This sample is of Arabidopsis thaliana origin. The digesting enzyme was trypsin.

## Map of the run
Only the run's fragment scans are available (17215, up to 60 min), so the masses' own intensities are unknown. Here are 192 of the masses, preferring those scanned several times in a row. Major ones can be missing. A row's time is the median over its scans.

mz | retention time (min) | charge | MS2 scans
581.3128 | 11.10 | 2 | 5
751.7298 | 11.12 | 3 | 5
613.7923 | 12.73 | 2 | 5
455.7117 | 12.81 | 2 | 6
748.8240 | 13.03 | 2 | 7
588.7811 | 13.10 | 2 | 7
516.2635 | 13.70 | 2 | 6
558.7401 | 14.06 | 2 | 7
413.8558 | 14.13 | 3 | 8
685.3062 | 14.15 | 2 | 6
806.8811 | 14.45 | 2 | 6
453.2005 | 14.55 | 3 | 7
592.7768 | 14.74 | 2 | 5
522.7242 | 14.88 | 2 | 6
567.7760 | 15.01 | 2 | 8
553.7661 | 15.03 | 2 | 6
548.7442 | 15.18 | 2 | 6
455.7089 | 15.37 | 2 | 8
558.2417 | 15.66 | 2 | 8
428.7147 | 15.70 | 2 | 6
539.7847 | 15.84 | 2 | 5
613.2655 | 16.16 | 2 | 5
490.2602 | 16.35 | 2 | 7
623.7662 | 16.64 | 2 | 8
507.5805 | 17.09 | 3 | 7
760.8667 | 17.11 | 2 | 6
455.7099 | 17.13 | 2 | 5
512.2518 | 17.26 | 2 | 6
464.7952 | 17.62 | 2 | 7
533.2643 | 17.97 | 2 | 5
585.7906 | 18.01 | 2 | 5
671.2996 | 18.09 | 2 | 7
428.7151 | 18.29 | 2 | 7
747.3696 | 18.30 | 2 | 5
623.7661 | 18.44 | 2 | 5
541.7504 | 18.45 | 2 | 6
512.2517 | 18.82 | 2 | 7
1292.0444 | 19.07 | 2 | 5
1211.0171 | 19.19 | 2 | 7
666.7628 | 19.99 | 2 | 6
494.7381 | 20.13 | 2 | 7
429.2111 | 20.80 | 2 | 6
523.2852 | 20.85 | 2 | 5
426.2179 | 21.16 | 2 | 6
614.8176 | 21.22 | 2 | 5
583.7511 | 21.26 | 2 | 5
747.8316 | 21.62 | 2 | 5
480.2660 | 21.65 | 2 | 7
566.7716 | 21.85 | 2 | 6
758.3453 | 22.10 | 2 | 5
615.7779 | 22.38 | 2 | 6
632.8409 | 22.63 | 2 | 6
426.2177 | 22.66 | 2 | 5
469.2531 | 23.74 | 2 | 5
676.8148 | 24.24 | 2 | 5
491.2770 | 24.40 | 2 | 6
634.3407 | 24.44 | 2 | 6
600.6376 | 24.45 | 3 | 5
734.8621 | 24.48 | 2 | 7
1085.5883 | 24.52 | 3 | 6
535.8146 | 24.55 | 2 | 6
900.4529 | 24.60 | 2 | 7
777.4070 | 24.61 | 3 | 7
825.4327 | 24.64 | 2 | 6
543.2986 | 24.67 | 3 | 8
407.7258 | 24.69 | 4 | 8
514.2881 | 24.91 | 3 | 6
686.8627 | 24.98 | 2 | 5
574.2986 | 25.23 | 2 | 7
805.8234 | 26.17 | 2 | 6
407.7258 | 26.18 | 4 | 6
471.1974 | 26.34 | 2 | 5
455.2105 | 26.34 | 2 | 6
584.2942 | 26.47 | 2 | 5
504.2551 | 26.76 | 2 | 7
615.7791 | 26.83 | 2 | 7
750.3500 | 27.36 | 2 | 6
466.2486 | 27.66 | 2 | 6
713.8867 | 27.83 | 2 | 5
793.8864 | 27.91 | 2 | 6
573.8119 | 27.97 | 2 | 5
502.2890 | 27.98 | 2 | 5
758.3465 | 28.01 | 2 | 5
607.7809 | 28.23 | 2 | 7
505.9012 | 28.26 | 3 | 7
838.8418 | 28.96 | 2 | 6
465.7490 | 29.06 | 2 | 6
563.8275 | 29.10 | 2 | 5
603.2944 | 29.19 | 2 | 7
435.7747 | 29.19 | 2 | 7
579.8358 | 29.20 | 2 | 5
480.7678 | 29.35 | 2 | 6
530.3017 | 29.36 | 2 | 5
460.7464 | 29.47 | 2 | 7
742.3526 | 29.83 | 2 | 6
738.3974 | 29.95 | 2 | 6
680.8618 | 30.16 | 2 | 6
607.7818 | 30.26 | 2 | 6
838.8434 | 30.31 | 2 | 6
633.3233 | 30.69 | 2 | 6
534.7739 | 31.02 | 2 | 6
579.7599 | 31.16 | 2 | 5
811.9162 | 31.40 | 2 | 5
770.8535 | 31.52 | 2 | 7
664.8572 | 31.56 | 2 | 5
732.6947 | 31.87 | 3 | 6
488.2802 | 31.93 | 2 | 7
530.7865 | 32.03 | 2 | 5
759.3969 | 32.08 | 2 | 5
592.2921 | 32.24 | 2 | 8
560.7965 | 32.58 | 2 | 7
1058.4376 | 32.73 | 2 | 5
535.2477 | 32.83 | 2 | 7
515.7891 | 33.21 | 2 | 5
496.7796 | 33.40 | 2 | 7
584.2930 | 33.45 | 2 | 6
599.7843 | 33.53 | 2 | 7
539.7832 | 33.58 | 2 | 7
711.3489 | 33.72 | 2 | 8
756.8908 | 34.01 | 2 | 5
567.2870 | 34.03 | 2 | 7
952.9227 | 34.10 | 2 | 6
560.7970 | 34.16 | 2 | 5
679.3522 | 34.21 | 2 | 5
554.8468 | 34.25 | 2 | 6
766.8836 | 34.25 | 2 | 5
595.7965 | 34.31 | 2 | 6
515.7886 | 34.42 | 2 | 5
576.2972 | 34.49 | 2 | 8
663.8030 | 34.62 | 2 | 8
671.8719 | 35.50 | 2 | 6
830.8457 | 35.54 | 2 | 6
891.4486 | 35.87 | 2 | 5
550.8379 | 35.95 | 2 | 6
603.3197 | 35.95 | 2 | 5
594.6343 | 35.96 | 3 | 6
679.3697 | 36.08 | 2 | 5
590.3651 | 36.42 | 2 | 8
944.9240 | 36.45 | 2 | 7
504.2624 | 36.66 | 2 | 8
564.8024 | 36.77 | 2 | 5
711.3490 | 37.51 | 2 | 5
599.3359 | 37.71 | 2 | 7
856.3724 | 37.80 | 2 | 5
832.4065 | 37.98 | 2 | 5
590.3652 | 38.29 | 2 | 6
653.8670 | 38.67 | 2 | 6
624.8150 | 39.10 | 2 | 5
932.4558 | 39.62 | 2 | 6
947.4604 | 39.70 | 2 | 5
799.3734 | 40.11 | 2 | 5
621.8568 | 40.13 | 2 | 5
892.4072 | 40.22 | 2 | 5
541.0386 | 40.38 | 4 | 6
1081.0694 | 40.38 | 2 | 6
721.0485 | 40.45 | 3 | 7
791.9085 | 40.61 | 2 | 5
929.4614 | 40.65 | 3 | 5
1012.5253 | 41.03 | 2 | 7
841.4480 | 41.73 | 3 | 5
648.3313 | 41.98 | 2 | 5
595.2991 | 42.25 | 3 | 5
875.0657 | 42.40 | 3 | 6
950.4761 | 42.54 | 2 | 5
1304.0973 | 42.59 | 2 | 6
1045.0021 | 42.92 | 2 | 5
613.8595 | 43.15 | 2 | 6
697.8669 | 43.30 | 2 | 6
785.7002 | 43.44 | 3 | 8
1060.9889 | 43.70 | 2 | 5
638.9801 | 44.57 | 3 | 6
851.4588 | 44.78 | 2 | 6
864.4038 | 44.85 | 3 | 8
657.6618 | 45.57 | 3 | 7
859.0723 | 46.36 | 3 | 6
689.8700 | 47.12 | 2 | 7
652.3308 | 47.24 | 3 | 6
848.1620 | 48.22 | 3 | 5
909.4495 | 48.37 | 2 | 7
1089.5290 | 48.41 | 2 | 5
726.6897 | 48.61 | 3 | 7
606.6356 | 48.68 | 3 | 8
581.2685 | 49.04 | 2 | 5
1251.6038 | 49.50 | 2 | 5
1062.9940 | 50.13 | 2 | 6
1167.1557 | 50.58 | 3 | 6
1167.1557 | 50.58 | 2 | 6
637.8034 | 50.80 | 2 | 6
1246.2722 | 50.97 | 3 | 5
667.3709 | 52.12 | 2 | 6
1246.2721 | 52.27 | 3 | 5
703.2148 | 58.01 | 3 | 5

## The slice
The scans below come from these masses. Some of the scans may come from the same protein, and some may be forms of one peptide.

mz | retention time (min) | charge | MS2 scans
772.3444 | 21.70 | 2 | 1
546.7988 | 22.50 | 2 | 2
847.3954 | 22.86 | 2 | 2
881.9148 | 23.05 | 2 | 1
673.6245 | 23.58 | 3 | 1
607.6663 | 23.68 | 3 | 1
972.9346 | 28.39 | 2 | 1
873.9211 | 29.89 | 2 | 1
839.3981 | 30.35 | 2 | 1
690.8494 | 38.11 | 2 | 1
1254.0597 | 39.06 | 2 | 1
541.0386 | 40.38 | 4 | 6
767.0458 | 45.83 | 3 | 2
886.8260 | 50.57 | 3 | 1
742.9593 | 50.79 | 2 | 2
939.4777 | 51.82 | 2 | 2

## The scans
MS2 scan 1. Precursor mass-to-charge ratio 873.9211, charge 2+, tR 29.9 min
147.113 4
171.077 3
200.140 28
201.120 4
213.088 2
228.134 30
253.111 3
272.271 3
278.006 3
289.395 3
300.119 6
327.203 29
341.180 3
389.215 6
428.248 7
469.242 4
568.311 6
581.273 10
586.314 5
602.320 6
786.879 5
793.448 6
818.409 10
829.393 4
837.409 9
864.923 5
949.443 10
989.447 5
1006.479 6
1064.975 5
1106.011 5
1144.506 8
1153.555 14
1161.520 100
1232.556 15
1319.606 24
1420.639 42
Fragment matches: y1 +K = 147.113, y3 +NQ = 389.215, y5 +NV = 602.320, y7 +SE = 818.409, y8 +M = 949.443, y10 +PD = 1161.520, y10^2 = 581.273, y11 +A = 1232.556, y12 +S = 1319.606, y13 +T = 1420.639, b2 +NL = 228.134, b3 +V = 327.203, b4 +T = 428.248, b6 +SA = 586.314, y10-NH3 = 1144.506, b6-H2O = 568.311, a2 = 200.140, prec-H2O^2 = 864.923, int. PD = 213.088
Call: NLVTSAPDMSENVNQK
How sure: near certain, 99%

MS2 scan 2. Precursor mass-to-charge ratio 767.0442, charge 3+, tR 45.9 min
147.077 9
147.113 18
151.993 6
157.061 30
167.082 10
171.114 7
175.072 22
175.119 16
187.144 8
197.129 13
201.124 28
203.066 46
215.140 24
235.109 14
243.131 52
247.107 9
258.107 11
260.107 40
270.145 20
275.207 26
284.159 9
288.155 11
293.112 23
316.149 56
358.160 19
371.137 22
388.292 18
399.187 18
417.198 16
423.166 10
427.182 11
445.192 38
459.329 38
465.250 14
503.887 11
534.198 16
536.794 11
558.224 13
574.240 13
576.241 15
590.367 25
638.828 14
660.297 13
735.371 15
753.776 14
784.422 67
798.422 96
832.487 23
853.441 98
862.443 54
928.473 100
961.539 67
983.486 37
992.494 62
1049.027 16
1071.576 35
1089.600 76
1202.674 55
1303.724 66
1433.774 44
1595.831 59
Fragment matches: y1 +K = 147.113, y2 +K = 275.207, y3 +L = 388.292, y4 +A = 459.329, y5 +M = 590.367, y7 +EL = 832.487, y8 +E = 961.539, y9 +Q = 1089.600, y10 +L = 1202.674, y11 +T = 1303.724, y13 +YE = 1595.831, y13^2 = 798.422, y14^2 +Q = 862.443, y16^2 +EM = 992.494, y17^2 +L = 1049.027, b2 +SD = 203.066, b3 +L = 316.149, b4 +E = 445.192, b5 +M = 576.241, y9-H2O = 1071.576, y9-NH3^2 = 536.794, y14-H2O^2 = 853.441, y16-H2O^2 = 983.486, b4-H2O = 427.182, b5-H2O = 558.224, a2 = 175.072, a3 = 288.155, a4 = 417.198, int. TL-CO = 187.144, int. TL-H2O = 197.129, int. TL = 215.140, int. LE = 243.131, int. QE = 258.107, int. MQ = 260.107, int. YE = 293.112, int. DLE = 358.160, int. MQY = 423.166
Call: SDLEMQYETLQEELMALKK
How sure: near certain, 99%

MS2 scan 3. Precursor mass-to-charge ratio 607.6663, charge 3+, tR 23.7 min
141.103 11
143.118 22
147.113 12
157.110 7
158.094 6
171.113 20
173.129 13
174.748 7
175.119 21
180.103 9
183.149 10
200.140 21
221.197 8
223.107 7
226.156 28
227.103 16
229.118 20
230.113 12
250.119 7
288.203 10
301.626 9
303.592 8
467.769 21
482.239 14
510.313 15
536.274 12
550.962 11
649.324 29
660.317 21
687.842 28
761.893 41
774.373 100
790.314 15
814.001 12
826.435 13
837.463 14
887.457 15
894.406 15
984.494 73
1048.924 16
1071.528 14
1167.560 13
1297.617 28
Fragment matches: y1 +R = 175.119, y2 +I = 288.203, y6 = 774.373, y7 +I = 887.457, y8 +P = 984.494, y9 +S = 1071.528, y9^2 = 536.274, y11 +PE = 1297.617, y11^2 = 649.324, y13^2 +PK = 761.893, y14^3 +K = 550.962, b2 +VA = 171.113, b9^2 = 467.769, y1-H2O = 157.110, y1-NH3 = 158.094, b3-H2O^2 = 141.103, a2 = 143.118, int. AK = 200.140, int. KP = 226.156, int. PE = 227.103
Call: VAKPKPESPINENEIR
How sure: near certain, 99%

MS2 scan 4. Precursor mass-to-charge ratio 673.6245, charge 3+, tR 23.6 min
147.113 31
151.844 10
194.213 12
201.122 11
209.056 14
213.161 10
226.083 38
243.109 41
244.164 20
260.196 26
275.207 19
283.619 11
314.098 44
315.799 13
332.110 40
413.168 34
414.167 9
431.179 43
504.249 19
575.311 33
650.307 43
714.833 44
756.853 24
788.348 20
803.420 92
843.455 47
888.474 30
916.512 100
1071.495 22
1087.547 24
Fragment matches: y1 +K = 147.113, y2 +L = 260.196, y9 = 1071.495, y11^2 +LD = 650.307, y12^2 +E = 714.833, y13^2 +M[Oxidation] = 788.348, b2 +NQ = 243.109, b2-NH3 = 226.083, int. LDDS = 431.179
Call: NQNSM[Oxidation]ELDDSHDEEVLK
How sure: very likely, 90%

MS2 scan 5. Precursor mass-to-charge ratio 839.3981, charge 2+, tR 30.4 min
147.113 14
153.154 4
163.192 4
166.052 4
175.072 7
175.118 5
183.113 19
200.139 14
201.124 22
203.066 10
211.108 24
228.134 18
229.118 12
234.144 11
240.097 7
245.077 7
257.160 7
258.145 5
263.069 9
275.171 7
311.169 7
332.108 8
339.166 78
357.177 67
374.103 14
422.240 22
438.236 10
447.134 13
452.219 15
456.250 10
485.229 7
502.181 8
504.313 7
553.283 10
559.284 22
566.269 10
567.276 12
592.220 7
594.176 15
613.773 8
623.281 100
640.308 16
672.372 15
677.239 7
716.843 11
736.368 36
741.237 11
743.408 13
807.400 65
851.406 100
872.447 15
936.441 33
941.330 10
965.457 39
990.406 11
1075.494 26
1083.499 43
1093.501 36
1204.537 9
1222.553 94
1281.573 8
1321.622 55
Fragment matches: y1 +K = 147.113, y2 +Q = 275.171, y3 +F = 422.240, y4 +M = 553.283, y5 +S = 640.308, y7 +PN = 851.406, y8 +N = 965.457, y9 +Q = 1093.501, y10 +E = 1222.553, y11 +V = 1321.622, b2 +EV = 229.118, b3 +Q = 357.177, b4 +V = 456.250, y2-H2O = 257.160, y2-NH3 = 258.145, y5-NH3 = 623.281, y9-H2O = 1075.494, y10-H2O = 1204.537, b2-H2O = 211.108, b3-H2O = 339.166, b4-H2O = 438.236, b5-H2O = 567.276, a2 = 201.124, int. VQ-CO = 200.139, int. VQ = 228.134
Call: EVQVEQNPNSMFQK
How sure: near certain, 99%
Likely interfering peptide: SDEDM[Oxidation]FEAIGNAM[Oxidation]SK (2+), giving b2 = 203.066, y2 = 234.144, b3 = 332.108, b4 = 447.134, y4 = 452.219, b5 = 594.176, y7 = 736.368, b6 = 741.237, y8 = 807.400, y9 = 936.441

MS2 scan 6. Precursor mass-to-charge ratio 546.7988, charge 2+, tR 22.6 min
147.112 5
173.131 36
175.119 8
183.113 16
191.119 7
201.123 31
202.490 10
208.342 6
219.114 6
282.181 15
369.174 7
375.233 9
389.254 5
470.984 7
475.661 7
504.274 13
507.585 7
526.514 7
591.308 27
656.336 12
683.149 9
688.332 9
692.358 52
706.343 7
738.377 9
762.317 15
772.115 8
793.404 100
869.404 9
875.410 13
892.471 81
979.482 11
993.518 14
Fragment matches: y1 +R = 175.119, y3 +IS = 375.233, y4 +E = 504.274, y5 +S = 591.308, y6 +T = 692.358, y7 +T = 793.404, y8 +V = 892.471, y9 +T = 993.518, b2 +VT = 201.123, b2-H2O = 183.113, b3-H2O = 282.181, a2 = 173.131
Call: VTVTTSEISR
How sure: near certain, 99%

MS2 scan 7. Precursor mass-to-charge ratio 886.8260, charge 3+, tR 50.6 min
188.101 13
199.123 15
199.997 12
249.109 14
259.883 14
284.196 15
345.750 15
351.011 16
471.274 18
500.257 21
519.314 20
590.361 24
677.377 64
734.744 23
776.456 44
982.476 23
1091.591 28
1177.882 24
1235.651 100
Fragment matches: y5 = 519.314, y6 +A = 590.361, y7 +S = 677.377, y8 +V = 776.456, y11 +DSL = 1091.591, y13 +GS = 1235.651, b3 +LGI = 284.196
Call: LGIATALTEALQAGIGSDSLVSASTALK
How sure: very likely, 90%

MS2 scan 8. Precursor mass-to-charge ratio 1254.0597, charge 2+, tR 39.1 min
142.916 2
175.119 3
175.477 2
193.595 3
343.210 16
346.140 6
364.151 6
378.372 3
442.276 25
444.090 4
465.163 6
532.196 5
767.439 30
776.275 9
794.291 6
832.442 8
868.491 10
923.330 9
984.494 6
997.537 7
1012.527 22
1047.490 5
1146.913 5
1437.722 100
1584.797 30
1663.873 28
Fragment matches: y1 +R = 175.119, y3 +PA = 343.210, y4 +V = 442.276, y7 +PID = 767.439, y8 +T = 868.491, y9 +E = 997.537, y13 = 1437.722, y14 +F = 1584.797, b3 +EAY = 364.151, b7 = 794.291, b8 +E = 923.330, b3-H2O = 346.140, b7-H2O = 776.275, int. YADD = 465.163
Call: EAYADDEEFPDEVETPIDVPAR
How sure: very likely, 90%

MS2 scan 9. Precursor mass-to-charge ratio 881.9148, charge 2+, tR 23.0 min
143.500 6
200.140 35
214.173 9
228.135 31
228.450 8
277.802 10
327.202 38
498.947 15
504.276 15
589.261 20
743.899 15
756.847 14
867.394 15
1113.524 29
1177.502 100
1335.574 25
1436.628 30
Relative to scan 1, this peptide measures about 15.99 Da heavier. Shared peaks include that scan's b2 and b3. Moved by the same mass, divided by the ion's charge: scan 1's y10 to 1177.502, y10^2 to 589.261, y12 to 1335.574, y13 to 1436.628.
Fragment matches: y10 = 1177.502, y10^2 = 589.261, y12 +SA = 1335.574, y13 +T = 1436.628, b2 +NL = 228.135, b3 +V = 327.202, a2 = 200.140
Call: NLVTSAPDM[Oxidation]SENVNQK
How sure: very likely, 90%

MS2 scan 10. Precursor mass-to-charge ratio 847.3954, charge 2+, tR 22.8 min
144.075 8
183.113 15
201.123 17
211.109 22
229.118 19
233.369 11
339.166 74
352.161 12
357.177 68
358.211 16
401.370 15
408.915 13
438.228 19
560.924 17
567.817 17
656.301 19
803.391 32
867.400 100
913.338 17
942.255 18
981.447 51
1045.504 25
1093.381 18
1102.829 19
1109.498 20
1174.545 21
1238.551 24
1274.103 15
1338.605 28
Relative to scan 5, the neutral mass is about 15.99 Da heavier. Recurring here: scan 5's b2 and b3. Shifted by that mass: scan 5's y5 to 656.301, y7 to 867.400, y8 to 981.447, y9 to 1109.498, y10 to 1238.551.
Fragment matches: y5 = 656.301, y7 +PN = 867.400, y8 +N = 981.447, y9 +Q = 1109.498, y10 +E = 1238.551, b2 +EV = 229.118, b3 +Q = 357.177, y9-CH4SO = 1045.504, y10-CH4SO = 1174.545, b2-H2O = 211.109, b3-H2O = 339.166, b4-H2O = 438.228, a2 = 201.123
Call: EVQVEQNPNSM[Oxidation]FQK
How sure: near certain, 99%

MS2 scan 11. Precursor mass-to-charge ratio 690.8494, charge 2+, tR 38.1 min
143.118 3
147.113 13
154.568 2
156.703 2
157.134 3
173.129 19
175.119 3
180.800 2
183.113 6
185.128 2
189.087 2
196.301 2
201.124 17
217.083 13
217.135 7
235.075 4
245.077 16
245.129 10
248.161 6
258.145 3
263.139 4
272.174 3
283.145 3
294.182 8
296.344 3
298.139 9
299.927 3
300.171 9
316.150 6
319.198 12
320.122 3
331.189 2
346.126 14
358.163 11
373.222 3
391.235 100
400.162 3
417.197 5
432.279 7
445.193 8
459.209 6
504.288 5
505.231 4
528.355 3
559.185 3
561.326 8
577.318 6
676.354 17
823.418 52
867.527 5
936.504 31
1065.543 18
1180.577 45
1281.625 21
Fragment matches: y1 +K = 147.113, y2 +T = 248.161, y3 +A = 319.198, y4 +I = 432.279, y5 +E = 561.326, y6 +D = 676.354, y7 +F = 823.418, y8 +L = 936.504, y9 +E = 1065.543, y10 +D = 1180.577, y11 +T = 1281.625, b2 +VT = 201.124, b3 +D = 316.150, b4 +E = 445.193, b2-H2O = 183.113, b3-H2O = 298.139, a2 = 173.129, a4 = 417.197, int. IA-CO = 157.134, int. IA = 185.128, int. TD-CO = 189.087, int. TD = 217.083, int. DE = 245.077, int. TDE = 346.126, int. DEL = 358.163, int. TDEL = 459.209, int. DELF = 505.231
Call: VTDELFDEIATK
How sure: near certain, 99%

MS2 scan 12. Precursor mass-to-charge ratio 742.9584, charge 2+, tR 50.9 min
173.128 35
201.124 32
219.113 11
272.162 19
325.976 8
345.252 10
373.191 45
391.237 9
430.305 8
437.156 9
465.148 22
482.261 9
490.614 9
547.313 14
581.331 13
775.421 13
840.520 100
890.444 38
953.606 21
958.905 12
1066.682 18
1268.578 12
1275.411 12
Fragment matches: y4 = 430.305, y8 = 840.520, y9 +L = 953.606, y10 +L = 1066.682, b2 +TV = 201.124, b3 +A = 272.162, a2 = 173.128, int. AF = 219.113, int. PAIEA = 482.261, int. PAIEAV = 581.331
Call: TVAFLLPAIEAVIK
How sure: very likely, 90%

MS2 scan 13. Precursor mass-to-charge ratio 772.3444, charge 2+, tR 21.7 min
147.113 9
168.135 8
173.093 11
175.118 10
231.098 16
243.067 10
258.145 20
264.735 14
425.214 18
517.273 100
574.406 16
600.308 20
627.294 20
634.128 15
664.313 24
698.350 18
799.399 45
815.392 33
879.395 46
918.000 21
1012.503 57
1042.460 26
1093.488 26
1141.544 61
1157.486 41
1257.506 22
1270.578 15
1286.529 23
Fragment matches: y1 +R = 175.118, y5 = 517.273, y6 +M[Oxidation] = 664.313, y8 +SQ = 879.395, y9 +Y = 1042.460, y10 +D = 1157.486, y11 +E = 1286.529, b3 +SGL = 258.145, y6-CH4SO = 600.308, y10-CH4SO = 1093.488
Call: SGLEDYSQM[Oxidation]PGSTR
How sure: very likely, 90%

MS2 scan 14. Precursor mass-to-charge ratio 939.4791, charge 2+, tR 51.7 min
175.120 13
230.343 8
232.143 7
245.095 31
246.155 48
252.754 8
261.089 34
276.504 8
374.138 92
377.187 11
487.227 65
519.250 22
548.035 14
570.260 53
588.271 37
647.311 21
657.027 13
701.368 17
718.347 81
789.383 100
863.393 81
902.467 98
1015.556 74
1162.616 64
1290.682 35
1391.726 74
Fragment matches: y1 +R = 175.120, y2 +A = 246.155, y5 +SAD = 519.250, y6 +Q = 647.311, y7 +A = 718.347, y8 +A = 789.383, y9 +L = 902.467, y10 +L = 1015.556, y11 +F = 1162.616, y12 +Q = 1290.682, y13 +T = 1391.726, b2 +[Acetyl]-AM = 245.095, b3 +E = 374.138, b4 +I = 487.227, b5 +T = 588.271, b7 +QF = 863.393, b5-H2O = 570.260, int. ME = 261.089
Call: [Acetyl]-AMEITQFLLAAQSADAR
How sure: near certain, 99%

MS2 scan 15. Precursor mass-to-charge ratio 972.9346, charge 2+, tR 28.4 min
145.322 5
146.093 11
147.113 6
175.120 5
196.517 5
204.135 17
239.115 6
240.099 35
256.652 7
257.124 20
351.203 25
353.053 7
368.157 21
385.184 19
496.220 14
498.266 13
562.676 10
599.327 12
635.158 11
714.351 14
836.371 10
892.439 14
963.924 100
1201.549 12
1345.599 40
Fragment matches: y1 +K = 147.113, y2 +G = 204.135, y3 +F = 351.203, y4 +F = 498.266, y5 +T = 599.327, y6 +D = 714.351, y10 = 1201.549, y12 +GS = 1345.599, b2 +QQ = 257.124, b3 +Q = 385.184, y15-NH3^2 = 836.371, b2-H2O = 239.115, b2-NH3 = 240.099, b3-NH3 = 368.157, b4-NH3 = 496.220, prec-H2O^2 = 963.924
Call: QQQQSGSTEEQDTFFGK
How sure: near certain, 99%

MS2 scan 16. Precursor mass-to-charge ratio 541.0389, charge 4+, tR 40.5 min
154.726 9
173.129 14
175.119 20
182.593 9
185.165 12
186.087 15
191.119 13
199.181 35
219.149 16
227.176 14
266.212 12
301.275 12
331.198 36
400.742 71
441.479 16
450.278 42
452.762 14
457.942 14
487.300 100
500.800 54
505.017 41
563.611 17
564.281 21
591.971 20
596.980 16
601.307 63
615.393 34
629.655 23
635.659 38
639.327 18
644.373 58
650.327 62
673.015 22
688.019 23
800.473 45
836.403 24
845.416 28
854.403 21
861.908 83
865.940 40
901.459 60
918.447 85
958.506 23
Fragment matches: none
Call: unidentified

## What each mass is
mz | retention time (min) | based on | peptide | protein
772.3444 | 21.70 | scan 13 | SGLEDYSQM[Oxidation]PGSTR | Cyclin-like protein (A0A1P8AML1)
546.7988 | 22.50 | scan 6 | VTVTTSEISR | Ribosomal RNA-processing protein 17 (A0A654E8Y1)
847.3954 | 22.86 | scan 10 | EVQVEQNPNSM[Oxidation]FQK | MOS1
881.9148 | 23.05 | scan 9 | NLVTSAPDM[Oxidation]SENVNQK | MOS1
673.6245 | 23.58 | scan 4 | NQNSM[Oxidation]ELDDSHDEEVLK | F7F22.4 (Q9SHN6)
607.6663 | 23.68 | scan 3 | VAKPKPESPINENEIR | DNA/RNA-binding protein Alba-like domain-containing protein (A0A178V8F0)
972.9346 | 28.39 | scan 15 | QQQQSGSTEEQDTFFGK | TIM44-2
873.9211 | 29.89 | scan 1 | NLVTSAPDMSENVNQK | MOS1
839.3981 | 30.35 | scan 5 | EVQVEQNPNSMFQK | MOS1
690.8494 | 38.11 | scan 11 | VTDELFDEIATK | Cyclin-like protein (A0A1P8AML1)
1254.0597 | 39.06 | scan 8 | EAYADDEEFPDEVETPIDVPAR | F7F22.4 (Q9SHN6)
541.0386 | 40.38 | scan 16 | unknown | -
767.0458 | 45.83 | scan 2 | SDLEMQYETLQEELMALKK | KRT9 of Homo sapiens (or a close relative), a contaminant
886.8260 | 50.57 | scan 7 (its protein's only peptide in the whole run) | LGIATALTEALQAGIGSDSLVSASTALK | F17I5.130 (rests on one peptide)
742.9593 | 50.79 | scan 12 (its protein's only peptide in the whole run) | TVAFLLPAIEAVIK | RH26 (rests on one peptide)
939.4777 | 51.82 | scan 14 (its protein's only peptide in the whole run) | [Acetyl]-AMEITQFLLAAQSADAR | Importin N-terminal domain-containing protein (A0A654F5A9) (rests on one peptide)

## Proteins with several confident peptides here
- Scans 1, 5, 9 and 10: 2 peptides of Protein MODIFIER OF SNC1 1 (MOS1, Q9SB63). These scans cover residues 1030-1045 and 1290-1303 of its 1412 residues.
- Scans 4 and 8: 2 peptides of F7F22.4 (Q9SHN6). These scans cover residues 290-306 and 447-468 of its 813 residues.
- Scans 11 and 13: 2 peptides of Cyclin-like protein (At1g70620, A0A1P8AML1). These scans cover residues 194-205 and 337-350 of its 630 residues.